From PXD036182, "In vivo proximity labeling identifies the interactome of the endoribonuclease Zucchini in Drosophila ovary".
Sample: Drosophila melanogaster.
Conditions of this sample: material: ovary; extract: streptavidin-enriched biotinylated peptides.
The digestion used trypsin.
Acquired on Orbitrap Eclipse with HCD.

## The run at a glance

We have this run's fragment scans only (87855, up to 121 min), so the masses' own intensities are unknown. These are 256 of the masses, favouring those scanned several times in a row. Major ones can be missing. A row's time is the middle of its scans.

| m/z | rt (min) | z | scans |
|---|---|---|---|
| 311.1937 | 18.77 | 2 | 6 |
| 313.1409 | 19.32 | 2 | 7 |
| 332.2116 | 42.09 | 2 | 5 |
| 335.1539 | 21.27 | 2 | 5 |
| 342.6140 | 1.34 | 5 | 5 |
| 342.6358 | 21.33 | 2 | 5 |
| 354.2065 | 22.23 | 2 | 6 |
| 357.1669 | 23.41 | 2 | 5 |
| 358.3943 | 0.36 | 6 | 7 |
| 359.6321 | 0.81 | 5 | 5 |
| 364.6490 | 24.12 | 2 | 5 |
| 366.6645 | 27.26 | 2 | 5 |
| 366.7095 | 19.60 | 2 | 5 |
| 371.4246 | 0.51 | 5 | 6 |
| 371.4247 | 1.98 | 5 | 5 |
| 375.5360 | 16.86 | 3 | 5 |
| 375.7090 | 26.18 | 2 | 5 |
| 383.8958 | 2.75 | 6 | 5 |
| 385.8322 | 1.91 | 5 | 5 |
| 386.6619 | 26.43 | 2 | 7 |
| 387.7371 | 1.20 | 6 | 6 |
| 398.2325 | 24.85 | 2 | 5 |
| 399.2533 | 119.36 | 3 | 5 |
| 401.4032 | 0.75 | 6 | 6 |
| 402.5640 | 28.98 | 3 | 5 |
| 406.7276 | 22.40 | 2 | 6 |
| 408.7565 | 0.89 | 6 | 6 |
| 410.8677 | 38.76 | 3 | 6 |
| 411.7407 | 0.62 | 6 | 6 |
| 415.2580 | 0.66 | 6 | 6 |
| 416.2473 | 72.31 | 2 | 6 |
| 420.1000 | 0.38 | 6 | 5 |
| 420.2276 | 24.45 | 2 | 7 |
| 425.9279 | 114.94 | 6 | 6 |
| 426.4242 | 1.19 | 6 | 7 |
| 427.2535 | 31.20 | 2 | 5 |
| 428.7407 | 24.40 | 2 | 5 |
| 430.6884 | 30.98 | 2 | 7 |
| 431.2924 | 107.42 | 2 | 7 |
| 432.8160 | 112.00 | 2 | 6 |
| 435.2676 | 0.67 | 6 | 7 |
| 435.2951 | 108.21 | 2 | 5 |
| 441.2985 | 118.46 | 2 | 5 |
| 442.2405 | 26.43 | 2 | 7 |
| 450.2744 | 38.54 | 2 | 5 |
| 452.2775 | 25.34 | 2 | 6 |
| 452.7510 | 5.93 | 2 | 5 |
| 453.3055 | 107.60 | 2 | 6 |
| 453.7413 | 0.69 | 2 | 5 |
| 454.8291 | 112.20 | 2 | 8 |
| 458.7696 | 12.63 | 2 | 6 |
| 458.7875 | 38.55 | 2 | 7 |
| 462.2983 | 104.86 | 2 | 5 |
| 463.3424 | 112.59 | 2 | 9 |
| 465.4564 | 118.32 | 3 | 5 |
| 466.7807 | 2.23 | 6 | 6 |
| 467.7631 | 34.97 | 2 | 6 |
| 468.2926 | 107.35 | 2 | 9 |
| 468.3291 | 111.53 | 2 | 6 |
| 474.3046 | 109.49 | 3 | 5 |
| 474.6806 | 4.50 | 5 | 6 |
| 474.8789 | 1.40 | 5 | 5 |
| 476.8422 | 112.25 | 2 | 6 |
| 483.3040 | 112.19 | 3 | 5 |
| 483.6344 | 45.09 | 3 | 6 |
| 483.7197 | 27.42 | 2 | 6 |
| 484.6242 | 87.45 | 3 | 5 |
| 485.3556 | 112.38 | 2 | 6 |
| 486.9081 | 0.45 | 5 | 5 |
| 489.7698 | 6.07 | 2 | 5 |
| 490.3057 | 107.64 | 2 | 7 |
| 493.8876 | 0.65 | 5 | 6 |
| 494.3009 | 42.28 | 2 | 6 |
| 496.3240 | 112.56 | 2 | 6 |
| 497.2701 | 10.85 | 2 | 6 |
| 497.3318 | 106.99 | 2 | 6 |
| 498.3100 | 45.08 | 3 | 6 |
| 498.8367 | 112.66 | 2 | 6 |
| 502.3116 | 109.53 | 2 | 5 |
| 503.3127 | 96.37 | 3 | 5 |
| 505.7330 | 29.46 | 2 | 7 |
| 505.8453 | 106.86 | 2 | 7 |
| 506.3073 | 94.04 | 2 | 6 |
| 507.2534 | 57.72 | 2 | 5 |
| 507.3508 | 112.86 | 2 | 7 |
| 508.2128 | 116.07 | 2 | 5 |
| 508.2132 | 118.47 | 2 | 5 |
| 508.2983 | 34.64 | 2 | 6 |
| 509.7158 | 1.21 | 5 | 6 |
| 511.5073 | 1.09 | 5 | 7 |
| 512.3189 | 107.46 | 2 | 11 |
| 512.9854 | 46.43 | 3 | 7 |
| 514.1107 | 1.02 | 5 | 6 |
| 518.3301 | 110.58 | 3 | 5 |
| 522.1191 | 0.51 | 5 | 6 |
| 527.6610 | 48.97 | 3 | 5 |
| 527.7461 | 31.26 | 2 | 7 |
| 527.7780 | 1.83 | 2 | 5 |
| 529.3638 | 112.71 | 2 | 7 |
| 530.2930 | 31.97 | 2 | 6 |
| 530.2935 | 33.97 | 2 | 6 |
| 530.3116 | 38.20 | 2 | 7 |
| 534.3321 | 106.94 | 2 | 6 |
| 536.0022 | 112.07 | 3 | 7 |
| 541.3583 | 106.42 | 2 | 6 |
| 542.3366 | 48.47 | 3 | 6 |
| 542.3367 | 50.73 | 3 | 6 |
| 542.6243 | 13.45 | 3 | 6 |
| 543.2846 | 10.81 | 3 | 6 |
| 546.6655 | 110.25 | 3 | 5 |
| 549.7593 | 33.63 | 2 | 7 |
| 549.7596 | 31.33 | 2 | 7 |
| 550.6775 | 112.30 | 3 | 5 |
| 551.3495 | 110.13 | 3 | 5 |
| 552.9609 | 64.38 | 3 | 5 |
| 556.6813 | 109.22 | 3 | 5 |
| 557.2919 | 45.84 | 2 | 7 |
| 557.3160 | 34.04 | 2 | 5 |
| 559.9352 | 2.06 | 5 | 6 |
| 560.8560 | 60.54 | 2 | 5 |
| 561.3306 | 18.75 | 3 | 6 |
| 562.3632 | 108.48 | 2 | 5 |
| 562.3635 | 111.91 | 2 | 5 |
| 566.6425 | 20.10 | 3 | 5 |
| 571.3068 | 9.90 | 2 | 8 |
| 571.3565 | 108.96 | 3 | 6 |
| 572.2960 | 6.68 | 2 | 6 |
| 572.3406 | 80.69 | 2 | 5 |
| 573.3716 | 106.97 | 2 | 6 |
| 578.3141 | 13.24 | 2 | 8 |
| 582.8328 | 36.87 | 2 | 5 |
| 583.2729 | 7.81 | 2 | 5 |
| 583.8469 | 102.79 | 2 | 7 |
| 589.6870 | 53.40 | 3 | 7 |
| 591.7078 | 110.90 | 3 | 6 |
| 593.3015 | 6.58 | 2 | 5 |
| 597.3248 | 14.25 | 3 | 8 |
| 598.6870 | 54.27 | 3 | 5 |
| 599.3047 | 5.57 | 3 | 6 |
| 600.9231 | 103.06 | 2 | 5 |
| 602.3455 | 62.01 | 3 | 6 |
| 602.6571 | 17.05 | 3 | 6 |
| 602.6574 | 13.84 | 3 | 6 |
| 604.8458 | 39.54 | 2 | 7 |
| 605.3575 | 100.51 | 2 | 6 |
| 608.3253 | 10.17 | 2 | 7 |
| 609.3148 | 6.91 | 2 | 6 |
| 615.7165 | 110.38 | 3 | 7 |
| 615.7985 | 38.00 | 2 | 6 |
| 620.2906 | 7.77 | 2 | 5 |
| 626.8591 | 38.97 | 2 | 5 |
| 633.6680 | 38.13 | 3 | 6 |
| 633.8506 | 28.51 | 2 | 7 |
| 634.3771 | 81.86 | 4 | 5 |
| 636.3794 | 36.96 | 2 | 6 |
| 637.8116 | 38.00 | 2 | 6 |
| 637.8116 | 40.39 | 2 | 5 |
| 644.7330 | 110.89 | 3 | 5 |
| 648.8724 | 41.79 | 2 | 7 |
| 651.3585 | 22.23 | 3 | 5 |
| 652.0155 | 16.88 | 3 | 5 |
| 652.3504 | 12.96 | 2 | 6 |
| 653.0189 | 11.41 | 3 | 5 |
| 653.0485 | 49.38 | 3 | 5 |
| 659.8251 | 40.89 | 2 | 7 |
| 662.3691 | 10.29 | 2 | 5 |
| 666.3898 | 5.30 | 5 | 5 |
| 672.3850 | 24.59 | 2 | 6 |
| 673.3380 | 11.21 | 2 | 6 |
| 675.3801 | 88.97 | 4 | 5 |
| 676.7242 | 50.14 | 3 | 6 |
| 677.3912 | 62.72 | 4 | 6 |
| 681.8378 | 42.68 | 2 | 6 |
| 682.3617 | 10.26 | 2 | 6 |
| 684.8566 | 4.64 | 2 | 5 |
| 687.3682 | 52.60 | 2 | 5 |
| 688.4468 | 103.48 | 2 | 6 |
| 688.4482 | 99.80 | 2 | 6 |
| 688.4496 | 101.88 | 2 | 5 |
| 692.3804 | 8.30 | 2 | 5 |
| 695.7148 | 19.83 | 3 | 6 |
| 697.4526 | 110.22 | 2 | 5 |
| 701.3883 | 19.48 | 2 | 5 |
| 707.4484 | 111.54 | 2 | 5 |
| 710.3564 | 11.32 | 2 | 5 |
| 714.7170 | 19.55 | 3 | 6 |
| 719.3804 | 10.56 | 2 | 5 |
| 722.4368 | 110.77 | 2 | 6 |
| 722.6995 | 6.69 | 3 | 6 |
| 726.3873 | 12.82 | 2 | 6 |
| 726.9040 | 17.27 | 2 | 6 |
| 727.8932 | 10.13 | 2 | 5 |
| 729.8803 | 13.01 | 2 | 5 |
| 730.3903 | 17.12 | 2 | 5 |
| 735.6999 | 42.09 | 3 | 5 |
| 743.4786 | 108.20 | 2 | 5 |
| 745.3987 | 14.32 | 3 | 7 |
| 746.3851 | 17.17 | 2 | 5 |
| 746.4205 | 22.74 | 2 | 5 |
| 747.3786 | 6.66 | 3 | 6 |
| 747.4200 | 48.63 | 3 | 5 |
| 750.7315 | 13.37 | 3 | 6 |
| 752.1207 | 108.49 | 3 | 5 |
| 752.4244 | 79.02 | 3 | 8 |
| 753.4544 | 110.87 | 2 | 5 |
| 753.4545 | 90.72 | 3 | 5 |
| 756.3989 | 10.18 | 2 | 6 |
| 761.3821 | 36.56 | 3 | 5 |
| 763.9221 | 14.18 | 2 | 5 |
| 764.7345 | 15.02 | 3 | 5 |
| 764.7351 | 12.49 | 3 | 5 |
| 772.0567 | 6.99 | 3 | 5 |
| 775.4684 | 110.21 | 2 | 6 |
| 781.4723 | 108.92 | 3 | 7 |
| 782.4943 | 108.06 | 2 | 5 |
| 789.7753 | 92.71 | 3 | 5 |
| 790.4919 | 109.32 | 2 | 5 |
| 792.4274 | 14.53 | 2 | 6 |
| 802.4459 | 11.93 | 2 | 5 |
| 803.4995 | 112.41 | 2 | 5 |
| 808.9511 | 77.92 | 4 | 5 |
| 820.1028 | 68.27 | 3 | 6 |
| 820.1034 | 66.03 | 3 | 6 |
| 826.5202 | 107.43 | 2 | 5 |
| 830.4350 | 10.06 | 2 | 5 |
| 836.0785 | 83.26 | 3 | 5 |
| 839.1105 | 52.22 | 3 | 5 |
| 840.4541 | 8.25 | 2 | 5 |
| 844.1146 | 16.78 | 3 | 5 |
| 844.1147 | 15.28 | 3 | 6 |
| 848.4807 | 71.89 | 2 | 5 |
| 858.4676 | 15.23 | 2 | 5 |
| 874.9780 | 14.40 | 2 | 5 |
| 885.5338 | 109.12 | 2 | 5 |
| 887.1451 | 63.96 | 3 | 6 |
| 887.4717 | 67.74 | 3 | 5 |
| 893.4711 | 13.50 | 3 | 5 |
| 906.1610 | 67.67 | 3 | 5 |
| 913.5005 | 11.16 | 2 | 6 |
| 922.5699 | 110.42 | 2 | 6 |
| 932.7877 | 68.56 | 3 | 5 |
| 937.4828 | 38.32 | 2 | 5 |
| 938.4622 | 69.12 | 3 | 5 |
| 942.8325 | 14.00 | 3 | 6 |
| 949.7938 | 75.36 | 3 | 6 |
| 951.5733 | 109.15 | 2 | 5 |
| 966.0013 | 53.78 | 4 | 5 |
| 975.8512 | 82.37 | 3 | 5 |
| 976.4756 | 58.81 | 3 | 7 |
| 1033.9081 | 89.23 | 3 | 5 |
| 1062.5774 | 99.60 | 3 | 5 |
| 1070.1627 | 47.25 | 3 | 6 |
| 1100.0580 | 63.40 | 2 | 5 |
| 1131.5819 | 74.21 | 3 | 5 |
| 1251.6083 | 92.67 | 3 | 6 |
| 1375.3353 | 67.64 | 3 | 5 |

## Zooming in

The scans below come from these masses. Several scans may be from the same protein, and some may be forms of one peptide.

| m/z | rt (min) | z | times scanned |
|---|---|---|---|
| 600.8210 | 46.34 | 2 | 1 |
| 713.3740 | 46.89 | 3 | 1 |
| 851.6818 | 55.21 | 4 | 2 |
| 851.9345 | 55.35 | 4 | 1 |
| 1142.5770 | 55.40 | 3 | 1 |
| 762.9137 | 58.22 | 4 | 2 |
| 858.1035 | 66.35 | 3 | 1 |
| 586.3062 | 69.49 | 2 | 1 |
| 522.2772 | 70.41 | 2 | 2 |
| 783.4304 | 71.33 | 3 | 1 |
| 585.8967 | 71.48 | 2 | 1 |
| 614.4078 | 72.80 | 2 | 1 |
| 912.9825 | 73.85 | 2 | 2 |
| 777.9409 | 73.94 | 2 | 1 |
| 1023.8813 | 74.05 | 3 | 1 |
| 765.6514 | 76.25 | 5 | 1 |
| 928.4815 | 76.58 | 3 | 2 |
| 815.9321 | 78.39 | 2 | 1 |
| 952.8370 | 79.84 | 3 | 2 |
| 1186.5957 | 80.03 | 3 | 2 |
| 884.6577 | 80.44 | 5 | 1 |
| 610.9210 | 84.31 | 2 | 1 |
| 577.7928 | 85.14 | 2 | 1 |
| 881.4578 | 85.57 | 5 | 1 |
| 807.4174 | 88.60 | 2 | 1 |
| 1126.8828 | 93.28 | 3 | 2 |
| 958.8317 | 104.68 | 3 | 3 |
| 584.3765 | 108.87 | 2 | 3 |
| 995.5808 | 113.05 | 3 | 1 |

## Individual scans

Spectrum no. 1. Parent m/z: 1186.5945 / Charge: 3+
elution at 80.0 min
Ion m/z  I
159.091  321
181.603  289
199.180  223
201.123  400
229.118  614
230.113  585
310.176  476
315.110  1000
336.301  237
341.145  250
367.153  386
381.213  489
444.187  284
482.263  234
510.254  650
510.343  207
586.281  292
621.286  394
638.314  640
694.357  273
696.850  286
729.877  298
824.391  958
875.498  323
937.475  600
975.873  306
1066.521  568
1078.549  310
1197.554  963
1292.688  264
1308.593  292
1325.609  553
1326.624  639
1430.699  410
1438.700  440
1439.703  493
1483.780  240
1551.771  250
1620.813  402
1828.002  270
Peaks accounted for:
310.176 → y2 +YK
381.213 → y3 +A
510.254 → y4 +E
638.314 → y5 +Q
824.391 → y6 +W
937.475 → y7 +L
1066.521 → y8 +E
1197.554 → y9 +M
1325.609 → y10 +Q
1438.700 → y11 +I
229.118 → b2 +VE
586.281 → b5 +TQQ
1620.813 → b13
621.286 → y5-17
1308.593 → y10-17
201.123 → a2
230.113 → int. TQ
444.187 → int. WQE
159.091 → imm(W)
1439.703 → y11 iso1
Candidate sequences:
- VETQQLC[Carbamidomethyl]LDTRLYLLDSAIQMELWQEAYK: 90%
From: Eukaryotic translation initiation factor 3 subunit A (eIF3a, Q9VN25)

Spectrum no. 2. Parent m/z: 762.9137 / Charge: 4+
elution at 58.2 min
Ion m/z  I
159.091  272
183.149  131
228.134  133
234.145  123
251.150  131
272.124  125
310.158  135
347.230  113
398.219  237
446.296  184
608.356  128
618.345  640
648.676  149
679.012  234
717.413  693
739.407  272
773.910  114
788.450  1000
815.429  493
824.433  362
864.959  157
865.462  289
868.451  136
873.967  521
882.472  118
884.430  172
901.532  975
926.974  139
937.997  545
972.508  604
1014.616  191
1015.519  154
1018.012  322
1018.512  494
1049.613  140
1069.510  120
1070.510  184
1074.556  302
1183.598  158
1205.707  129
Peaks accounted for:
234.145 → y2 +SK
347.230 → y3 +I
446.296 → y4 +V
618.345 → y6 +GD
717.413 → y7 +V
788.450 → y8 +A
901.532 → y9 +L
1014.616 → y10 +I
773.910 → b13^2+
824.433 → b14^2+ +T
873.967 → b15^2+ +V
937.997 → b16^2+ +Q
1018.012 → b17^2+ +C[Carbamidomethyl]
679.012 → b17^3+
1074.556 → b18^2+ +I
868.451 → b23^3+
815.429 → b14-18^2+
864.959 → b15-18^2+
865.462 → b15-17^2+
228.134 → int. VQ
272.124 → int. VGD
1018.512 → b17^2+ iso1
Candidate sequences:
- GKQC[Carbamidomethyl]FLILRQQSSTVQC[Carbamidomethyl]ILAVGDVISK: 90%
From: Aspartate--tRNA ligase, cytoplasmic (AspRS, Q9XYM1)

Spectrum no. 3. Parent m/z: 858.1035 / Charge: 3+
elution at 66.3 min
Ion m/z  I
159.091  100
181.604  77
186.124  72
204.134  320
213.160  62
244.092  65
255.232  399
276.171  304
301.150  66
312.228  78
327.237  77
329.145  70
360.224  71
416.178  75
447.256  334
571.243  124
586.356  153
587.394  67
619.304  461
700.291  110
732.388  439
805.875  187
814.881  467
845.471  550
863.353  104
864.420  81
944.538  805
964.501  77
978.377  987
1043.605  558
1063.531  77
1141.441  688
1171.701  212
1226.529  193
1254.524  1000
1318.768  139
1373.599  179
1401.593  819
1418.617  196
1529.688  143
Peaks accounted for:
204.134 → y2 +GK
360.224 → y4 +GV
447.256 → y5 +S
619.304 → y7 +GD
732.388 → y8 +I
845.471 → y9 +L
944.538 → y10 +V
1043.605 → y11 +V
1171.701 → y12 +K
586.356 → y12^2+
1318.768 → y13 +F
571.243 → b5
700.291 → b6 +E
863.353 → b7 +Y
978.377 → b8 +D
1141.441 → b9 +Y
1254.524 → b10 +L
1401.593 → b11 +F
1529.688 → b12 +K
814.881 → b13^2+ +V
864.420 → b14^2+ +V
1063.531 → b18^2+
186.124 → y2-18
301.150 → y7-18^2+
805.875 → b13-18^2+
1226.529 → a10
1373.599 → a11
213.160 → int. VL
276.171 → int. FK
312.228 → int. VVL
327.237 → int. KVV
Candidate sequences:
- [Acetyl]-GAREDEYDYLFKVVLIGDSGVGK: 99%
From: RH21315p (Rab11, Q8IGH2)

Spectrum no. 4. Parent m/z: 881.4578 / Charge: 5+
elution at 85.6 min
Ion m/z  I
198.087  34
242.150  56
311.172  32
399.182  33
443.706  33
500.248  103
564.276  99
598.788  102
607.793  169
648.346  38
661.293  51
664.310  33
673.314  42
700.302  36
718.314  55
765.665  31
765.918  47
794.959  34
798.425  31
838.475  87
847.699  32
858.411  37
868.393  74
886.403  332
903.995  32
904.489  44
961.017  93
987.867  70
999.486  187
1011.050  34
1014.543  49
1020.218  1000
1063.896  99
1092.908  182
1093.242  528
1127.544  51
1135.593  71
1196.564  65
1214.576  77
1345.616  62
Peaks accounted for:
648.346 → y5
794.959 → y14^2+
838.475 → y15^2+ +S
903.995 → y16^2+ +M
961.017 → y17^2+ +N
987.867 → y26^3+
1020.218 → y27^3+ +P
1063.896 → y28^3+ +M
1092.908 → y29^3+ +S
1135.593 → y30^3+ +Q
661.293 → b5
718.314 → b6 +G
886.403 → b8 +PA
443.706 → b8^2+
999.486 → b9 +L
500.248 → b9^2+
1127.544 → b10 +Q
564.276 → b10^2+
1214.576 → b11 +S
607.793 → b11^2+
1345.616 → b12 +M
673.314 → b12^2+
700.302 → b6-18
399.182 → b7-18^2+
868.393 → b8-18
1196.564 → b11-18
598.788 → b11-18^2+
664.310 → b12-18^2+
858.411 → a8
242.150 → int. LQ
904.489 → y16^2+ iso1
1093.242 → y29^3+ iso1
Candidate sequences:
- EYRPDGPALQSMPSEQIRSQLVNMSTVLTRAVSIVYPNR: 90%
From: Eukaryotic translation initiation factor 3 subunit A (eIF3a, Q9VN25)

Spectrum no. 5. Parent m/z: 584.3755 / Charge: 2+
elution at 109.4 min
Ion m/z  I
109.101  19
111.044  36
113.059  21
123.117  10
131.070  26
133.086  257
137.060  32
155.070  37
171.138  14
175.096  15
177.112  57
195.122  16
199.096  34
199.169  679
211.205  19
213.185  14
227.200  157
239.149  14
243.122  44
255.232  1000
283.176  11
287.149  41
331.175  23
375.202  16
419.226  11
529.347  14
Peaks accounted for: none
Candidate sequences: unidentified

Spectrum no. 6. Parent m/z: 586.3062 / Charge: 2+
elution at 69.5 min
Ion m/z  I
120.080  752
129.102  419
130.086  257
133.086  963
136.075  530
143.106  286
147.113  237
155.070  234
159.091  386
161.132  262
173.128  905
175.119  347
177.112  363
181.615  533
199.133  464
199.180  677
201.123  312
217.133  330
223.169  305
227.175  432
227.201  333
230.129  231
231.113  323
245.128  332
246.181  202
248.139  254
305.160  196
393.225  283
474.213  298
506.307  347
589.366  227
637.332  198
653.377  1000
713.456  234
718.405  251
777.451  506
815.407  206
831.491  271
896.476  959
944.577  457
Peaks accounted for:
175.119 → y1 +R
393.225 → y3 +AF
506.307 → y4 +I
653.377 → y5 +F
896.476 → y7 +GW
248.139 → a2
305.160 → a3
120.080 → imm(F)
159.091 → imm(W)
Candidate sequences:
- QFGWFIAFR: 99%
From: Protein spinster (spin, Q9GQQ0)

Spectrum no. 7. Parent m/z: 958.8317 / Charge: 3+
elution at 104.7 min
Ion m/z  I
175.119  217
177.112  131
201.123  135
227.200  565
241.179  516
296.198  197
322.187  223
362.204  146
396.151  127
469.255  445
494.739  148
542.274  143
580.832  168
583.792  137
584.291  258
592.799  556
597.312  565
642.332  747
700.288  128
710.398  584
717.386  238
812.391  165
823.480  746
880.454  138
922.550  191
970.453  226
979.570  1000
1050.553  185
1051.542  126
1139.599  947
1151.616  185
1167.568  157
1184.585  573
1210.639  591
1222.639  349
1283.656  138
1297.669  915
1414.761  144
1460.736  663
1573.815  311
Peaks accounted for:
175.119 → y1 +R
322.187 → y2 +F
469.255 → y3 +F
597.312 → y4 +Q
710.398 → y5 +L
823.480 → y6 +L
922.550 → y7 +V
979.570 → y8 +G
1139.599 → y9 +C[Carbamidomethyl]
1210.639 → y10 +A
1297.669 → y11 +S
1460.736 → y12 +Y
1573.815 → y13 +L
1414.761 → b15
700.288 → b8-17
812.391 → b9-18
970.453 → b11-18
1184.585 → b13-18
1283.656 → b14-18
Candidate sequences:
- QGSGTANTLGTLTVLYSAC[Carbamidomethyl]GVLLQFFR: 99%
From: SD19278p (Tim23, Q8MRW1)
Probably co-isolated: LSLLSASQLGQIINTIATGLYGNAINTK, charge 3, m/z 958.87; its peaks: b2 201.123, y3 362.204, y7 717.386, y8 880.454, y10 1050.553, y12 1222.639

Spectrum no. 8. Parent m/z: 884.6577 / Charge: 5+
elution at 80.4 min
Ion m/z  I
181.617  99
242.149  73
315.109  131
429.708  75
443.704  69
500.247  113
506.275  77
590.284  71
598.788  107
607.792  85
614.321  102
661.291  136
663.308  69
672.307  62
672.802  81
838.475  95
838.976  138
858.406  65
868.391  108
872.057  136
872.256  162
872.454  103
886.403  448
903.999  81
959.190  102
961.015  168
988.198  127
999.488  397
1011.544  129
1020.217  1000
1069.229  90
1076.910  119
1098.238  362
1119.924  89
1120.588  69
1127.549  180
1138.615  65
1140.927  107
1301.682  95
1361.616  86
Against scan 4, the neutral mass is about 16.00 Da heavier. The peaks in common include that scan's b9, b9^2+, b10, b11^2+, y15^2+, y16^2+, y17^2+ and y27^3+. Shifted by that mass, divided by the ion's charge: scan 4's b12 to 1361.616, y28^3+ to 1069.229, y29^3+ to 1098.238, y30^3+ to 1140.927.
Peaks accounted for:
838.475 → y15^2+
903.999 → y16^2+ +M
961.015 → y17^2+ +N
1020.217 → y27^3+
1069.229 → y28^3+ +M[Oxidation]
1098.238 → y29^3+ +S
1140.927 → y30^3+ +Q
661.291 → b5
886.403 → b8 +GPA
443.704 → b8^2+
999.488 → b9 +L
500.247 → b9^2+
1127.549 → b10 +Q
607.792 → b11^2+ +S
1361.616 → b12 +M[Oxidation]
868.391 → b8-18
598.788 → b11-18^2+
672.307 → b12-18^2+
672.802 → b12-17^2+
858.406 → a8
242.149 → int. LQ
838.976 → y15^2+ iso1
Candidate sequences:
- EYRPDGPALQSM[Oxidation]PSEQIRSQLVNMSTVLTRAVSIVYPNR: 60%
From: Eukaryotic translation initiation factor 3 subunit A (eIF3a, Q9VN25), if the peptide is right

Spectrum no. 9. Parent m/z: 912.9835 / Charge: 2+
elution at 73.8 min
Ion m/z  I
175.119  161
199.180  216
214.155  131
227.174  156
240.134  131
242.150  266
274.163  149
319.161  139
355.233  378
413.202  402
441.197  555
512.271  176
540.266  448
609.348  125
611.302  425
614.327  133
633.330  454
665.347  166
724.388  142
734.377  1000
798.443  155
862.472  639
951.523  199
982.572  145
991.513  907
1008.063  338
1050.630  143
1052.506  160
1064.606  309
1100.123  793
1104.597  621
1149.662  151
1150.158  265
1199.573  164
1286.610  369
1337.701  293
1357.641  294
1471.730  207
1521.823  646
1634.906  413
Peaks accounted for:
665.347 → y5
1052.506 → y8 +C[Carbamidomethyl]NI
1199.573 → y9 +F
1286.610 → y10 +S
1357.641 → y11 +A
227.174 → b2 +LL
355.233 → b3 +Q
199.180 → a2
Candidate sequences:
- LLQLASFC[Carbamidomethyl]NIFELEK: 90%
From: Eukaryotic translation initiation factor 3 subunit A (eIF3a, Q9VN25)

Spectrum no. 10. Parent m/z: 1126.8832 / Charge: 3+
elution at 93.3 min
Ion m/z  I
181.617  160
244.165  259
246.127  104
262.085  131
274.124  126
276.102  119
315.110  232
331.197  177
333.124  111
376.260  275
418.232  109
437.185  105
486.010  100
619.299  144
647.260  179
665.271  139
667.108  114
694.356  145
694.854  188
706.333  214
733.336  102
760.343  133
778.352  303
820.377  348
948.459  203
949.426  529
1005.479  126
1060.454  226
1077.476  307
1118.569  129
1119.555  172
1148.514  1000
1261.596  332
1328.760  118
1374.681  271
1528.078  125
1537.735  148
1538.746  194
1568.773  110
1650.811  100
Peaks accounted for:
244.165 → y2 +PK
331.197 → y3 +S
418.232 → y4 +S
619.299 → y6 +SN
706.333 → y7 +S
820.377 → y8 +N
949.426 → y9 +E
1077.476 → y10 +Q
1148.514 → y11 +A
1261.596 → y12 +I
1374.681 → y13 +L
1537.735 → y14 +Y
262.085 → b2 +TC[Carbamidomethyl]
333.124 → b3 +A
665.271 → b7
778.352 → b8 +I
948.459 → b10 +GL
1005.479 → b11 +G
1118.569 → b12 +I
1568.773 → b16
1060.454 → y10-17
315.110 → b3-18
647.260 → b7-18
760.343 → b8-18
246.127 → int. C[Carbamidomethyl]L-28
274.124 → int. C[Carbamidomethyl]L
437.185 → int. LYC[Carbamidomethyl]
1538.746 → y14 iso1
Candidate sequences:
- TC[Carbamidomethyl]AFGGAIGLGISSLYC[Carbamidomethyl]LYLIAQENSSNSSPK: 99%
From: SD19278p (Tim23, Q8MRW1)

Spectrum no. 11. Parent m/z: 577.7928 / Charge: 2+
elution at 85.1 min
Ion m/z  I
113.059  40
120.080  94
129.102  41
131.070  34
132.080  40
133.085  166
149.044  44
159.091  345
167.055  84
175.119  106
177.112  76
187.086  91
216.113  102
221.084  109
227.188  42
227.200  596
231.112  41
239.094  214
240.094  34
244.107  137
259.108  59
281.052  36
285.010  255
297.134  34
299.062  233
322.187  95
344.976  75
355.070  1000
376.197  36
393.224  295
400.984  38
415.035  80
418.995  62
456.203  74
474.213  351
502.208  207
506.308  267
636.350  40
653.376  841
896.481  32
Relative to scan 6, this peptide measures about 17.03 Da lighter. The peaks in common include scan 6's y1, y3, y4, y5 and y7.
Peaks accounted for:
175.119 → y1 +R
322.187 → y2 +F
393.224 → y3 +A
506.308 → y4 +I
653.376 → y5 +F
896.481 → y7 +GW
259.108 → b2 +[Gln->pyro-Glu]-QF
502.208 → b4 +GW
376.197 → y3-17
636.350 → y5-17
231.112 → a2
474.213 → a4
120.080 → imm(F)
159.091 → imm(W)
Candidate sequences:
- [Gln->pyro-Glu]-QFGWFIAFR: 99%
From: Protein spinster (spin, Q9GQQ0)

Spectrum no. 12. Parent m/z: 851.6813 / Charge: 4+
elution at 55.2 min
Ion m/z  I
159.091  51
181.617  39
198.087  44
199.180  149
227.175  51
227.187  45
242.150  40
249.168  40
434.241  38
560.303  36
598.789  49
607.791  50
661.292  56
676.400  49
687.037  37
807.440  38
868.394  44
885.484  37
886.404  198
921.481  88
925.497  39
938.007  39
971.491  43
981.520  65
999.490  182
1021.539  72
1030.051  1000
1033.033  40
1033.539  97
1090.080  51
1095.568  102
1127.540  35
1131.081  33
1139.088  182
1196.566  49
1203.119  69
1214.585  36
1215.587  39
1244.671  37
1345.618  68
Relative to scan 4, the neutral mass is about 999.56 Da lighter. The peaks in common include that scan's b5, b8, b9, b10, b11, b11^2+ and b12. Shifted by that mass, divided by the ion's charge: scan 4's y27^3+ to 687.037 (y18^3+ here).
Peaks accounted for:
676.400 → y6
807.440 → y7 +M
921.481 → y8 +N
938.007 → y16^2+
981.520 → y17^2+ +S
1030.051 → y18^2+ +P
687.037 → y18^3+
1095.568 → y19^2+ +M
1139.088 → y20^2+ +S
1203.119 → y21^2+ +Q
661.292 → b5
886.404 → b8 +GPA
999.490 → b9 +L
1127.540 → b10 +Q
1214.585 → b11 +S
607.791 → b11^2+
1345.618 → b12 +M
1244.671 → y11-17
1021.539 → y18-17^2+
868.394 → b8-18
1196.566 → b11-18
598.789 → b11-18^2+
971.491 → a9
242.150 → int. LQ
1215.587 → b11 iso1
Candidate sequences:
- EYRPDGPALQSMPSEQIRSQLVNMSTVLTR: 90%
From: Eukaryotic translation initiation factor 3 subunit A (eIF3a, Q9VN25)

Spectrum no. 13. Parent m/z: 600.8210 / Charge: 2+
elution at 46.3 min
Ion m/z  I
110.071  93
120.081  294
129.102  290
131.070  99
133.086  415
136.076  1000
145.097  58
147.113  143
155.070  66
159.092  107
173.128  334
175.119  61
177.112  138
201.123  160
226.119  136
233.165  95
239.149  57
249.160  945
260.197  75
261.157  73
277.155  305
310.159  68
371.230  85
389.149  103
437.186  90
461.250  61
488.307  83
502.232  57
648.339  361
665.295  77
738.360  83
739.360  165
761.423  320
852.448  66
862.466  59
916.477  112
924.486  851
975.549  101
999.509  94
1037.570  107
Peaks accounted for:
147.113 → y1 +K
260.197 → y2 +L
488.307 → y4 +VE
648.339 → y5 +C[Carbamidomethyl]
761.423 → y6 +L
924.486 → y7 +Y
1037.570 → y8 +L
277.155 → b2 +YL
129.102 → y1-18
371.230 → y3-18
249.160 → a2
389.149 → int. C[Carbamidomethyl]VE
437.186 → int. YLC[Carbamidomethyl]
502.232 → int. LC[Carbamidomethyl]VE
136.076 → imm(Y)
Candidate sequences:
- YLYLC[Carbamidomethyl]VELK: 99%
From: Eukaryotic translation initiation factor 3 subunit A (eIF3a, Q9VN25)

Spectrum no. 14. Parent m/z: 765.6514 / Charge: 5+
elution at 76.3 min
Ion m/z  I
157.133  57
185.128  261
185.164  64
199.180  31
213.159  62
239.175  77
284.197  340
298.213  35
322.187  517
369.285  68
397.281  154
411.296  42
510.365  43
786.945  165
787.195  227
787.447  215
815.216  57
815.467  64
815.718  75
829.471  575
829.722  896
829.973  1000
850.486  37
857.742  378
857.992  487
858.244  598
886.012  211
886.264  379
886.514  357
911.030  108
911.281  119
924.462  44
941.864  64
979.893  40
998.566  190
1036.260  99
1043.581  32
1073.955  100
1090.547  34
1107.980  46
Peaks accounted for:
322.187 → y2 +FR
1090.547 → y9
185.128 → b2 +LA
284.197 → b3 +V
397.281 → b4 +L
510.365 → b5 +L
157.133 → a2
369.285 → a4
Candidate sequences:
- LAVLLGLPQPPTRVSLIREVVRLNVPQLVSEDFR: 60%
From: Eukaryotic translation initiation factor 3 subunit A (eIF3a, Q9VN25), if the peptide is right

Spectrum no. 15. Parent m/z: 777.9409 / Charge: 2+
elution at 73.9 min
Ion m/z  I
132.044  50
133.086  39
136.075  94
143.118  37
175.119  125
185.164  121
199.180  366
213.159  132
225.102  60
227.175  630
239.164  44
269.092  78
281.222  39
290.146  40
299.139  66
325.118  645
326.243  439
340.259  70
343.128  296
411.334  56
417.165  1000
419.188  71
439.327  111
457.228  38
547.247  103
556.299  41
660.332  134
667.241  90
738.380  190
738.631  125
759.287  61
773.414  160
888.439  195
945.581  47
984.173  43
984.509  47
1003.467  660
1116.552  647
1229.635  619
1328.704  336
Peaks accounted for:
175.119 → y1 +R
290.146 → y2 +D
419.188 → y3 +E
547.247 → y4 +Q
660.332 → y5 +L
773.414 → y6 +L
888.439 → y7 +D
1003.467 → y8 +D
1116.552 → y9 +L
1229.635 → y10 +L
1328.704 → y11 +V
227.175 → b2 +IL
326.243 → b3 +V
439.327 → b4 +L
199.180 → a2
411.334 → a4
185.164 → int. LV-28
213.159 → int. LV
457.228 → int. LLDD
Candidate sequences:
- ILVLLDDLLQEDR: 99%
From: V-type proton ATPase subunit H (VhaSFD, Q9V3J1)

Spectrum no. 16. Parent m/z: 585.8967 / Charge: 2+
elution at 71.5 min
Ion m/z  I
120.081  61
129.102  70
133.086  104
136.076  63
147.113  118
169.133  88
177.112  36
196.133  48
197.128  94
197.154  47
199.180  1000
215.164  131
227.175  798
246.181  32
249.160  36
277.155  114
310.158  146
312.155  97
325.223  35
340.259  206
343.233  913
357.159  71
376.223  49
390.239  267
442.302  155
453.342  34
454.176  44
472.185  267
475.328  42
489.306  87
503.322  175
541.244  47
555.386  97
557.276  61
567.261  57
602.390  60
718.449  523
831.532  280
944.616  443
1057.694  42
Peaks accounted for:
147.113 → y1 +K
246.181 → y2 +V
343.233 → y3 +P
442.302 → y4 +V
555.386 → y5 +L
718.449 → y6 +Y
831.532 → y7 +I
944.616 → y8 +L
1057.694 → y9 +I
227.175 → b2 +LI
340.259 → b3 +L
453.342 → b4 +I
129.102 → y1-18
325.223 → y3-18
199.180 → a2
169.133 → int. VP-28
197.128 → int. VP
249.160 → int. IY-28
277.155 → int. IY
376.223 → int. YLV
390.239 → int. LIY
489.306 → int. IYLV
503.322 → int. ILIY
136.076 → imm(Y)
Candidate sequences:
- LILIYLVPVK: 99%
From: PCI domain-containing protein 2 homolog (PCID2, Q9VTL1)

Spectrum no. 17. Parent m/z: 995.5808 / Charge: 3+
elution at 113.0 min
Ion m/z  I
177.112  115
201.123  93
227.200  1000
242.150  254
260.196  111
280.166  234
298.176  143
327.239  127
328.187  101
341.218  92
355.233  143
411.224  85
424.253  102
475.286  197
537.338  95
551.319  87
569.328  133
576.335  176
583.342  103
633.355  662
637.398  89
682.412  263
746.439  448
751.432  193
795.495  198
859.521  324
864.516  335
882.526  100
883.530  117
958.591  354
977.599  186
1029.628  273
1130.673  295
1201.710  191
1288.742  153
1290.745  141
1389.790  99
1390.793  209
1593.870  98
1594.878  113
Peaks accounted for:
260.196 → y2 +LK
475.286 → y4 +SQ
576.335 → y5 +T
633.355 → y6 +G
746.439 → y7 +I
859.521 → y8 +I
958.591 → y9 +V
1029.628 → y10 +A
1130.673 → y11 +T
1201.710 → y12 +A
1288.742 → y13 +S
1389.790 → y14 +T
1593.870 → y16 +GF
242.150 → b3 +LGA
355.233 → b4 +L
569.328 → b6 +VD
682.412 → b7 +L
795.495 → b8 +I
882.526 → b9 +S
551.319 → b6-18
864.516 → b9-18
977.599 → b10-18
327.239 → a4
201.123 → int. IS
280.166 → int. SLP-18
298.176 → int. SLP
328.187 → int. LVD
341.218 → int. GALV
1594.878 → y16 iso1
Candidate sequences:
- LGALVDLISLPVTVGFTSATAVIIGTSQLK: 99%
From: LD07878p (Dmel\CG6928, Q7K155)

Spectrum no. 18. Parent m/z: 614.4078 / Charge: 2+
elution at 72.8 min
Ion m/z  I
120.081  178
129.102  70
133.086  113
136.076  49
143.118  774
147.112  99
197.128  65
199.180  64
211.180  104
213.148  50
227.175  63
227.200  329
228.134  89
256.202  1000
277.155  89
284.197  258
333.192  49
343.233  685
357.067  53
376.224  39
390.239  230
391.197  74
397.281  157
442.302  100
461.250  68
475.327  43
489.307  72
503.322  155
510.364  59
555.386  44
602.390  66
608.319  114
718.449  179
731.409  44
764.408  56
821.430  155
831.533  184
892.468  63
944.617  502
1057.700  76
Compared with scan 16, this peptide measures about 57.02 Da heavier. Shared peaks include that scan's y1, y3, y4, y5, y6, y7, y8 and y9. Shifted by that mass: that scan's b2 to 284.197, b3 to 397.281, b4 to 510.364.
Peaks accounted for:
147.112 → y1 +K
343.233 → y3 +PV
442.302 → y4 +V
555.386 → y5 +L
718.449 → y6 +Y
831.533 → y7 +I
944.617 → y8 +L
1057.700 → y9 +I
284.197 → b2 +[Carbamidomethyl]-LI
397.281 → b3 +L
510.364 → b4 +I
129.102 → y1-18
143.118 → a1
256.202 → a2
197.128 → int. VP
199.180 → int. IL-28
227.175 → int. IL
277.155 → int. IY
376.224 → int. YLV
390.239 → int. LIY
489.307 → int. IYLV
503.322 → int. ILIY
136.076 → imm(Y)
Candidate sequences:
- [Carbamidomethyl]-LILIYLVPVK: 85%
From: PCI domain-containing protein 2 homolog (PCID2, Q9VTL1)

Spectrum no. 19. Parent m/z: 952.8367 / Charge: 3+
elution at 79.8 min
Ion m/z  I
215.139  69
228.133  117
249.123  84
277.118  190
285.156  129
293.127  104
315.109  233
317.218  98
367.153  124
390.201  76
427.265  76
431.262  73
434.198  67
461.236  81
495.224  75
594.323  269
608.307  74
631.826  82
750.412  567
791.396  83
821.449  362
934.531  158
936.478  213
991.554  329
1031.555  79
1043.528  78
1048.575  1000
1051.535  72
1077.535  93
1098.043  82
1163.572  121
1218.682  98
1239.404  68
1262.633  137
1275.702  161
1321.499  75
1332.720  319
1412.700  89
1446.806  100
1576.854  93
Peaks accounted for:
317.218 → y3 +GLK
431.262 → y4 +N
594.323 → y5 +Y
750.412 → y7 +GV
821.449 → y8 +A
934.531 → y9 +L
991.554 → y10 +G
1048.575 → y11 +G
1218.682 → y13 +GI
1275.702 → y14 +G
1332.720 → y15 +G
1576.854 → y17 +MI
277.118 → b2 +FE
390.201 → b3 +L
461.236 → b4 +A
608.307 → b5 +F
936.478 → b8 +SQI
1031.555 → y11-17
1163.572 → b11-18
1262.633 → b12-18
249.123 → a2
228.133 → int. IGG
285.156 → int. NGL
Candidate sequences:
- FELAFSQIGTSVMIGGGIGGLAGVYNGLK: 99%
From: SD19278p (Tim23, Q8MRW1)

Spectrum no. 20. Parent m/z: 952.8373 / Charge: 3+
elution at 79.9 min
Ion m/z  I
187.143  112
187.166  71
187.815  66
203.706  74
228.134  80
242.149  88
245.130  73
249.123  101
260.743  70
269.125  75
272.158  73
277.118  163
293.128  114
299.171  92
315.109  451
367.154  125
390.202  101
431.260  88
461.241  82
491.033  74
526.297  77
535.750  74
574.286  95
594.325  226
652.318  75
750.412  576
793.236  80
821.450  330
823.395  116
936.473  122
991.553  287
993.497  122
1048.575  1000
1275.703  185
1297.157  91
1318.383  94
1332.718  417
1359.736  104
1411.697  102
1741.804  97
Same precursor as scan 19 and at about the same time. The peaks in common include scan 19's y4, y5, y7, y8, y10, y11, y14 and y15.
Peaks accounted for:
431.260 → y4
594.325 → y5 +Y
750.412 → y7 +GV
821.450 → y8 +A
991.553 → y10 +GL
1048.575 → y11 +G
1275.703 → y14 +GGI
1332.718 → y15 +G
277.118 → b2 +FE
390.202 → b3 +L
461.241 → b4 +A
823.395 → b7 +FSQ
936.473 → b8 +I
993.497 → b9 +G
1411.697 → b13
249.123 → a2
228.134 → int. IGG
242.149 → int. QI
245.130 → int. MI
272.158 → int. IGT
299.171 → int. QIG
Candidate sequences:
- FELAFSQIGTSVMIGGGIGGLAGVYNGLK: 99%
From: SD19278p (Tim23, Q8MRW1)

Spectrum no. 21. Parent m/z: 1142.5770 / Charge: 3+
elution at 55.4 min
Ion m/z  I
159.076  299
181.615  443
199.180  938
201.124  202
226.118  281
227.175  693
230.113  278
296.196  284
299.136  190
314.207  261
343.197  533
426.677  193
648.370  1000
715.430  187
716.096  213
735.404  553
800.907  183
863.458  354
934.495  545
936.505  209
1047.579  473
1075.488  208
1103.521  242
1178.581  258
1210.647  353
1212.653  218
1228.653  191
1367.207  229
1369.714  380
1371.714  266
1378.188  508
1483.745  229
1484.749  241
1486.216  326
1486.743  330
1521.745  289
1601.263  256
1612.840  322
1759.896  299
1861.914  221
Peaks accounted for:
648.370 → y5
735.404 → y6 +S
863.458 → y7 +Q
934.495 → y8 +A
1047.579 → y9 +L
1210.647 → y10 +Y
1483.745 → y13 +DSA
1178.581 → y20^2+
227.175 → b2 +II
314.207 → b3 +S
296.196 → b3-18
1486.743 → b16-18
199.180 → a2
159.076 → int. SA
201.124 → int. IS
226.118 → int. PQ
230.113 → int. SAA
343.197 → int. ISAA
1484.749 → y13 iso1
Candidate sequences:
- IISAASEGGANVFTVSYFKDSAYLAQSPQLYK: 90%
From: Aspartate--tRNA ligase, cytoplasmic (AspRS, Q9XYM1)

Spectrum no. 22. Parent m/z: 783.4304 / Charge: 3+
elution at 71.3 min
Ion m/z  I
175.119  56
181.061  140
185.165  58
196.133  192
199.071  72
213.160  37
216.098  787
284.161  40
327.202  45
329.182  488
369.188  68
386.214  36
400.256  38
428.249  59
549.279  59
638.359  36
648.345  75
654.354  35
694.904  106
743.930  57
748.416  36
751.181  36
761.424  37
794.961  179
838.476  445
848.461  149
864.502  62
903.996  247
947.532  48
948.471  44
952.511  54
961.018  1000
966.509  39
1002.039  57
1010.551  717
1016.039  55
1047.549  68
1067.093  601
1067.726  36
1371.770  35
Against scan 4, this peptide measures about 2054.98 Da lighter. Recurring here: scan 4's y5, y14^2+, y15^2+, y16^2+ and y17^2+.
Peaks accounted for:
175.119 → y1 +R
386.214 → y3 +PN
549.279 → y4 +Y
648.345 → y5 +V
761.424 → y6 +I
848.461 → y7 +S
947.532 → y8 +V
638.359 → y11^2+ +TRA
694.904 → y12^2+ +L
794.961 → y14^2+ +TV
838.476 → y15^2+ +S
903.996 → y16^2+ +M
961.018 → y17^2+ +N
1010.551 → y18^2+ +V
1067.093 → y19^2+ +L
216.098 → b2 +SQ
329.182 → b3 +L
428.249 → b4 +V
369.188 → y3-17
1371.770 → y12-17
952.511 → y17-17^2+
1002.039 → y18-17^2+
199.071 → b2-17
400.256 → a4
185.165 → int. LV-28
213.160 → int. LV
327.202 → int. LVN
Candidate sequences:
- SQLVNMSTVLTRAVSIVYPNR: 99%
From: Eukaryotic translation initiation factor 3 subunit A (eIF3a, Q9VN25)

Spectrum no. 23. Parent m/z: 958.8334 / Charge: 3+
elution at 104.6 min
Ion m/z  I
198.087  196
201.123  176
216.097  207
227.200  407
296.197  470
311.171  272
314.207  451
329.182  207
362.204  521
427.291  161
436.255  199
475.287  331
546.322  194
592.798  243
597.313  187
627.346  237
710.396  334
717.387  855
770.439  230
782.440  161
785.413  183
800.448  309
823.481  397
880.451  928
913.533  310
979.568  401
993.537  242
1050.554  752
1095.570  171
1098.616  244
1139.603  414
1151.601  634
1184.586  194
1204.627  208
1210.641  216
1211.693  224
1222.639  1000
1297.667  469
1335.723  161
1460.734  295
The same precursor as scan 7 and at about the same time. Recurring here: scan 7's y4, y5, y6, y8, y9, y10, y11 and y12.
Peaks accounted for:
597.313 → y4
710.396 → y5 +L
823.481 → y6 +L
979.568 → y8 +GV
1139.603 → y9 +C[Carbamidomethyl]
1210.641 → y10 +A
1297.667 → y11 +S
1460.734 → y12 +Y
1222.639 → y22^2+
1184.586 → b13-18
311.171 → int. NTL-18
329.182 → int. NTL
Candidate sequences:
- QGSGTANTLGTLTVLYSAC[Carbamidomethyl]GVLLQFFR: 90%
From: SD19278p (Tim23, Q8MRW1)
Probably co-isolated: LSLLSASQLGQIINTIATGLYGNAINTK, charge 3, m/z 958.87; its peaks: b2 201.123, b3 314.207, y3 362.204, b4 427.291, y4 475.287, y5 546.322, y7 717.387, b8 800.448, y8 880.451, b9 913.533, y9 993.537, y10 1050.554, b11 1098.616, y11 1151.601, b12 1211.693, y13 1335.723

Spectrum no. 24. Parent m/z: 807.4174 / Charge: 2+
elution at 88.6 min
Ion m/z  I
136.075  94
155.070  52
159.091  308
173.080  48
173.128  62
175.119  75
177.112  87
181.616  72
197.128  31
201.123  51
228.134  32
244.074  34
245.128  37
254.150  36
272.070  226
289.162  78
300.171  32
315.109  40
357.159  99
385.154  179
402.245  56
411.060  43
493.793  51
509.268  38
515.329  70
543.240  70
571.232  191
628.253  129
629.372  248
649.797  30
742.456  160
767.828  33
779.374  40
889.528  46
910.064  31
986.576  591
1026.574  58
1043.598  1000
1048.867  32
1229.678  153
Peaks accounted for:
175.119 → y1 +R
289.162 → y2 +N
402.245 → y3 +L
515.329 → y4 +L
629.372 → y5 +N
742.456 → y6 +L
889.528 → y7 +F
986.576 → y8 +P
493.793 → y8^2+
1043.598 → y9 +G
1229.678 → y10 +W
272.070 → b2 +[Gln->pyro-Glu]-QC[Carbamidomethyl]
385.154 → b3 +I
571.232 → b4 +W
628.253 → b5 +G
1026.574 → y9-17
244.074 → a2
357.159 → a3
543.240 → a4
228.134 → int. LN
245.128 → int. PF
300.171 → int. IW
159.091 → imm(W)
Candidate sequences:
- [Gln->pyro-Glu]-QC[Carbamidomethyl]IWGPFLNLLNR: 99%
From: V-type proton ATPase subunit H (VhaSFD, Q9V3J1)

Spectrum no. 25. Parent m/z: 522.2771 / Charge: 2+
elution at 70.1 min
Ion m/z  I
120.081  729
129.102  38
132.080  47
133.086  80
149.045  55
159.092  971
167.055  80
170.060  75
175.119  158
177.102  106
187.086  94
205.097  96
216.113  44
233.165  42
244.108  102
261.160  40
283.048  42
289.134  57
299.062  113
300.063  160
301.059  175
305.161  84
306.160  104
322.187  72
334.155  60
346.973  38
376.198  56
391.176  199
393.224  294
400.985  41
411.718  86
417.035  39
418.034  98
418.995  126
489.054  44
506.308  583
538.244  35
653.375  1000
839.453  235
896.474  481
Against scan 6, the neutral mass is about 128.06 Da lighter. Recurring here: scan 6's y1, y3, y4, y5 and y7.
Peaks accounted for:
175.119 → y1 +R
322.187 → y2 +F
393.224 → y3 +A
506.308 → y4 +I
653.375 → y5 +F
839.453 → y6 +W
896.474 → y7 +G
205.097 → b2 +FG
391.176 → b3 +W
538.244 → b4 +F
305.161 → y2-17
376.198 → y3-17
411.718 → y6-17^2+
187.086 → b2-18
177.102 → a2
216.113 → int. GW-28
233.165 → int. FI-28
244.108 → int. GW
261.160 → int. FI
306.160 → int. WF-28
334.155 → int. WF
120.081 → imm(F)
159.092 → imm(W)
Candidate sequences:
- FGWFIAFR: 99%
From: Protein spinster (spin, Q9GQQ0)

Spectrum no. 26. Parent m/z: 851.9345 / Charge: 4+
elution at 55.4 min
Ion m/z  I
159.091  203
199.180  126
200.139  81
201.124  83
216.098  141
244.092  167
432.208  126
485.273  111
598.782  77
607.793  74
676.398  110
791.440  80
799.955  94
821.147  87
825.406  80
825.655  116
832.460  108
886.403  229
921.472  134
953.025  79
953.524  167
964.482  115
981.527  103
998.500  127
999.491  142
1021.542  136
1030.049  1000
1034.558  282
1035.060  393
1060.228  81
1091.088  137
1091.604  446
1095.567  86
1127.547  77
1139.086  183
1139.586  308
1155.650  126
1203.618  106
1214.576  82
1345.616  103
Peaks accounted for:
676.398 → y6
921.472 → y8 +NM
981.527 → y17^2+
1030.049 → y18^2+ +P
1095.567 → y19^2+ +M
1139.086 → y20^2+ +S
886.403 → b8
999.491 → b9 +L
1127.547 → b10 +Q
1214.576 → b11 +S
607.793 → b11^2+
1345.616 → b12 +M
1021.542 → y18-17^2+
598.782 → b11-18^2+
1139.586 → y20^2+ iso1
Candidate sequences:
- EYRPDGPALQSMPSEQIRSQLVNMSTVLTR with an M+1 precursor: 90%
From: Eukaryotic translation initiation factor 3 subunit A (eIF3a, Q9VN25)

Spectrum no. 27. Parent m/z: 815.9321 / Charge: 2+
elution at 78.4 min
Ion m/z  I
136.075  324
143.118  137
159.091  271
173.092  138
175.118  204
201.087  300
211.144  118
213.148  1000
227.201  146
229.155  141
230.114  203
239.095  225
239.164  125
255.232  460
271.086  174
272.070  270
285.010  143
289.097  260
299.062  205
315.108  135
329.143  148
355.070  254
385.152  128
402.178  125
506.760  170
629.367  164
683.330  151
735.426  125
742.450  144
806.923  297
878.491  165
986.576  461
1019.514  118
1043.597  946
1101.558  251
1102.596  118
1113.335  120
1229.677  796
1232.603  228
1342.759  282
Against scan 24, the neutral mass is about 17.03 Da heavier. Recurring here: scan 24's y1, y5, y6, y8, y9 and y10. Shifted by that mass: that scan's b2 to 289.097, b3 to 402.178.
Peaks accounted for:
175.118 → y1 +R
629.367 → y5
742.450 → y6 +L
986.576 → y8 +PF
1043.597 → y9 +G
1229.677 → y10 +W
1342.759 → y11 +I
289.097 → b2 +QC[Carbamidomethyl]
402.178 → b3 +I
271.086 → b2-18
272.070 → b2-17
385.152 → b3-17
806.923 → prec-18^2+
159.091 → imm(W)
Candidate sequences:
- QC[Carbamidomethyl]IWGPFLNLLNR: 99%
From: V-type proton ATPase subunit H (VhaSFD, Q9V3J1)

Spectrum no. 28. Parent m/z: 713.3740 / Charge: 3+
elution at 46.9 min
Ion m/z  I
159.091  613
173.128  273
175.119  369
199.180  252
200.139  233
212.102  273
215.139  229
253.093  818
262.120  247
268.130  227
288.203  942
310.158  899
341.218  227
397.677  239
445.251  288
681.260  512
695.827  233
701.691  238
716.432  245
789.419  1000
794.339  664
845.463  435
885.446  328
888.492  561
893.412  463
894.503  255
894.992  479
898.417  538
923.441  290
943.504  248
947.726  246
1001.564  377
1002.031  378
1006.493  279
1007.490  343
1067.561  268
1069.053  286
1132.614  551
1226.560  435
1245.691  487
Peaks accounted for:
175.119 → y1 +R
288.203 → y2 +L
789.419 → y7
888.492 → y8 +V
1001.564 → y9 +L
1132.614 → y10 +M
1245.691 → y11 +I
943.504 → y17^2+
253.093 → b2 +DH
681.260 → b6
794.339 → b7 +I
397.677 → b7^2+
893.412 → b8 +V
1006.493 → b9 +I
1007.490 → b9 iso1
Candidate sequences:
- DHADQNIVIMLVGNKSDLR: 99%
From: RH21315p (Rab11, Q8IGH2)

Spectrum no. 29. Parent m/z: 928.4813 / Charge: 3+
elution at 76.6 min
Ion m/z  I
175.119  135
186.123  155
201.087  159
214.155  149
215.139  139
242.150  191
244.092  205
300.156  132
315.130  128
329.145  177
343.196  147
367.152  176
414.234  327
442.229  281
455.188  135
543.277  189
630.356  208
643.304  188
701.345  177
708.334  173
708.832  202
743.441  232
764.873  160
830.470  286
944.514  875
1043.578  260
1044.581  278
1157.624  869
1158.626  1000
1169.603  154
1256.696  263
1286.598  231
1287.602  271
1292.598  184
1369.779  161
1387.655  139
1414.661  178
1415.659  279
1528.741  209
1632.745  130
Peaks accounted for:
175.119 → y1 +R
630.356 → y5
743.441 → y6 +L
830.470 → y7 +S
944.514 → y8 +N
1043.578 → y9 +V
1157.624 → y10 +N
1256.696 → y11 +V
1369.779 → y12 +L
300.156 → b3 +EGL
1286.598 → b10
1414.661 → b11 +Q
414.234 → int. VNSL
1044.581 → y9 iso1
1158.626 → y10 iso1
1287.602 → b10 iso1
1415.659 → b11 iso1
Candidate sequences:
- EGLFQYRNMFQLVNVNSLENVIR: 99%
From: Eukaryotic translation initiation factor 3 subunit A (eIF3a, Q9VN25)

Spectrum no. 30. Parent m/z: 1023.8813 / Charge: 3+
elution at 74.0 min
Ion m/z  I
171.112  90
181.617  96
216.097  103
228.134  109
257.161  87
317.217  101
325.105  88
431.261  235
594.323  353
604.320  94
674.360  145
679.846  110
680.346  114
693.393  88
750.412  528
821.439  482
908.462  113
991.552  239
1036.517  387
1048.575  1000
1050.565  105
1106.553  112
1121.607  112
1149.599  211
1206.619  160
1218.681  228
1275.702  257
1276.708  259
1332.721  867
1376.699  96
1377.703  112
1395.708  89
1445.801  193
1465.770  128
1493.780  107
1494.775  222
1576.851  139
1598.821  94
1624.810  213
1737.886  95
Against scan 20, this peptide measures about 213.13 Da heavier. Shared peaks include scan 20's y4, y5, y7, y10, y11, y14 and y15. Shifted by that mass: that scan's b4 to 674.360 (b6 here), b7 to 1036.517 (b9 here), b8 to 1149.599 (b10 here), b9 to 1206.619 (b11 here), b13 to 1624.810 (b15 here).
Peaks accounted for:
317.217 → y3 +GLK
431.261 → y4 +N
594.323 → y5 +Y
693.393 → y6 +V
750.412 → y7 +G
991.552 → y10 +GLA
1048.575 → y11 +G
1218.681 → y13 +GI
1275.702 → y14 +G
1332.721 → y15 +G
1445.801 → y16 +I
1576.851 → y17 +M
674.360 → b6
821.439 → b7 +F
908.462 → b8 +S
1036.517 → b9 +Q
1149.599 → b10 +I
1206.619 → b11 +G
1493.780 → b14 +TSV
1624.810 → b15 +M
1737.886 → b16 +I
1376.699 → b13-18
1121.607 → a10
1465.770 → a14
171.112 → int. IG
216.097 → int. SQ
228.134 → int. IGG
1276.708 → y14 iso1
1377.703 → b13-18 iso1
Candidate sequences:
- GRFELAFSQIGTSVMIGGGIGGLAGVYNGLK: 99%
From: SD19278p (Tim23, Q8MRW1)

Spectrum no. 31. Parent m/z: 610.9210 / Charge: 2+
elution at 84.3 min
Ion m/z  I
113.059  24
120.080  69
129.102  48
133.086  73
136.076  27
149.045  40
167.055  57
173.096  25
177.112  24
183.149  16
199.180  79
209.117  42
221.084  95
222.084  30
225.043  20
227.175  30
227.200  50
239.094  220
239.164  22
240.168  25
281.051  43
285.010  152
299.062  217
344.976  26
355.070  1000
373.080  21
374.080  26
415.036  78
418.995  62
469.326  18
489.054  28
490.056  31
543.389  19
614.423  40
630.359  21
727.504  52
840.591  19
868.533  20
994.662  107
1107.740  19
Peaks accounted for:
543.389 → y5
614.423 → y6 +A
727.504 → y7 +L
840.591 → y8 +I
469.326 → y9^2+ +P
994.662 → y10 +G
1107.740 → y11 +L
227.175 → b2 +IL
129.102 → y1-18
199.180 → a2
Candidate sequences:
- ILGPILALVALK: 90%
From: RE26656p (Osi7, Q5U185)

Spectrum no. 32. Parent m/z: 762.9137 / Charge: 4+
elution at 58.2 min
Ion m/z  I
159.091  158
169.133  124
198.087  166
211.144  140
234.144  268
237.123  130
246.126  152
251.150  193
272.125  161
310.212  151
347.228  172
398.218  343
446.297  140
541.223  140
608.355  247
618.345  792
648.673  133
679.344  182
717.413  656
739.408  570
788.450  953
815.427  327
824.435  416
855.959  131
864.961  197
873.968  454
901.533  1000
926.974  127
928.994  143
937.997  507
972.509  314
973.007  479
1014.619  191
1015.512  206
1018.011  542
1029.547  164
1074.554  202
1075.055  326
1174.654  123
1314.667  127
The same precursor as scan 2 and at about the same time. The peaks in common include that scan's y2, y3, y4, y6, y7, y8, y9 and y10.
Peaks accounted for:
234.144 → y2 +SK
347.228 → y3 +I
446.297 → y4 +V
618.345 → y6 +GD
717.413 → y7 +V
788.450 → y8 +A
901.533 → y9 +L
1014.619 → y10 +I
1174.654 → y11 +C[Carbamidomethyl]
824.435 → b14^2+
873.968 → b15^2+ +V
937.997 → b16^2+ +Q
1018.011 → b17^2+ +C[Carbamidomethyl]
1074.554 → b18^2+ +I
815.427 → b14-18^2+
864.961 → b15-18^2+
928.994 → b16-18^2+
272.125 → int. VGD
1075.055 → b18^2+ iso1
Candidate sequences:
- GKQC[Carbamidomethyl]FLILRQQSSTVQC[Carbamidomethyl]ILAVGDVISK: 90%
From: Aspartate--tRNA ligase, cytoplasmic (AspRS, Q9XYM1)

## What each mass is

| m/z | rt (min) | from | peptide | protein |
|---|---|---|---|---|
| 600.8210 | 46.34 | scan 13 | YLYLC[Carbamidomethyl]VELK | eIF3a |
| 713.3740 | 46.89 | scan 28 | DHADQNIVIMLVGNKSDLR | Rab11 |
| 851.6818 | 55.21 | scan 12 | EYRPDGPALQSMPSEQIRSQLVNMSTVLTR | eIF3a |
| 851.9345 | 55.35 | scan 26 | EYRPDGPALQSMPSEQIRSQLVNMSTVLTR with an M+1 precursor | eIF3a |
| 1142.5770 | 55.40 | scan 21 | IISAASEGGANVFTVSYFKDSAYLAQSPQLYK | AspRS |
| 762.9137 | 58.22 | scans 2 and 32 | GKQC[Carbamidomethyl]FLILRQQSSTVQC[Carbamidomethyl]ILAVGDVISK | AspRS |
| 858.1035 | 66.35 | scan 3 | [Acetyl]-GAREDEYDYLFKVVLIGDSGVGK | Rab11 |
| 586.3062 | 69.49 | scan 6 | QFGWFIAFR | spin |
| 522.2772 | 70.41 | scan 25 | FGWFIAFR | spin |
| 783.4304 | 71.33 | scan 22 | SQLVNMSTVLTRAVSIVYPNR | eIF3a |
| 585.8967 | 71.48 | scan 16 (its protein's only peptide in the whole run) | LILIYLVPVK | PCID2 (rests on one peptide) |
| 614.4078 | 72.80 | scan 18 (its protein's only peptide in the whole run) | [Carbamidomethyl]-LILIYLVPVK | PCID2 (rests on one peptide) |
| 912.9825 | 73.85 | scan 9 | LLQLASFC[Carbamidomethyl]NIFELEK | eIF3a |
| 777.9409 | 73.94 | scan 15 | ILVLLDDLLQEDR | VhaSFD |
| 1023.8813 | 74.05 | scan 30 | GRFELAFSQIGTSVMIGGGIGGLAGVYNGLK | Tim23 |
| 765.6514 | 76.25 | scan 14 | LAVLLGLPQPPTRVSLIREVVRLNVPQLVSEDFR (uncertain) | eIF3a, if the peptide is right |
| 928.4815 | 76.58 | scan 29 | EGLFQYRNMFQLVNVNSLENVIR | eIF3a |
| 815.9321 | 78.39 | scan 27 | QC[Carbamidomethyl]IWGPFLNLLNR | VhaSFD |
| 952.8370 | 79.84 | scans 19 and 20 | FELAFSQIGTSVMIGGGIGGLAGVYNGLK | Tim23 |
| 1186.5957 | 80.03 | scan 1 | VETQQLC[Carbamidomethyl]LDTRLYLLDSAIQMELWQEAYK | eIF3a |
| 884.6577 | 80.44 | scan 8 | EYRPDGPALQSM[Oxidation]PSEQIRSQLVNMSTVLTRAVSIVYPNR (uncertain) | eIF3a, if the peptide is right |
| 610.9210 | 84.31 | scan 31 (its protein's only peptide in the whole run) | ILGPILALVALK | Osi7 (rests on one peptide) |
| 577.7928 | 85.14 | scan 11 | [Gln->pyro-Glu]-QFGWFIAFR | spin |
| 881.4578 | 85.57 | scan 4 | EYRPDGPALQSMPSEQIRSQLVNMSTVLTRAVSIVYPNR | eIF3a |
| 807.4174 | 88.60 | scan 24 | [Gln->pyro-Glu]-QC[Carbamidomethyl]IWGPFLNLLNR | VhaSFD |
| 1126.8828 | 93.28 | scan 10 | TC[Carbamidomethyl]AFGGAIGLGISSLYC[Carbamidomethyl]LYLIAQENSSNSSPK | Tim23 |
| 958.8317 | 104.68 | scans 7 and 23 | QGSGTANTLGTLTVLYSAC[Carbamidomethyl]GVLLQFFR | Tim23 |
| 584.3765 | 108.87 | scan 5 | not assigned | - |
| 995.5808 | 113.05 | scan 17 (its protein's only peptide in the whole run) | LGALVDLISLPVTVGFTSATAVIIGTSQLK | LD07878p (Q7K155) (rests on one peptide) |

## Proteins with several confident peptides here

- Scans 1, 4, 9, 12, 13, 22, 26 and 29: 7 peptides of Eukaryotic translation initiation factor 3 subunit A (eIF3a, Q9VN25). These scans cover residues 56-64, 71-93, 227-255, 458-472 and 506-544 of its 1140 residues. Scans 8 and 14 may belong here too.
- Scans 2, 21 and 32: 2 peptides of Aspartate--tRNA ligase, cytoplasmic (AspRS, Q9XYM1). These scans cover residues 102-128 and 253-284 of its 531 residues.
- Scans 3 and 28: 2 peptides of RH21315p (Rab11, Q8IGH2). These scans cover residues 2-24 and 111-129 of its 214 residues.
- Scans 6, 11 and 25: 2 peptides of Protein spinster (spin, Q9GQQ0). These scans cover residues 202-210 of its 605 residues.
- Scans 7, 10, 19, 20, 23 and 30: 4 peptides of SD19278p (Tim23, Q8MRW1). These scans cover residues 67-97, 120-146 and 173-204 of its 206 residues.
- Scans 15, 24 and 27: 2 peptides of V-type proton ATPase subunit H (VhaSFD, Q9V3J1). These scans cover residues 90-102 and 117-129 of its 468 residues.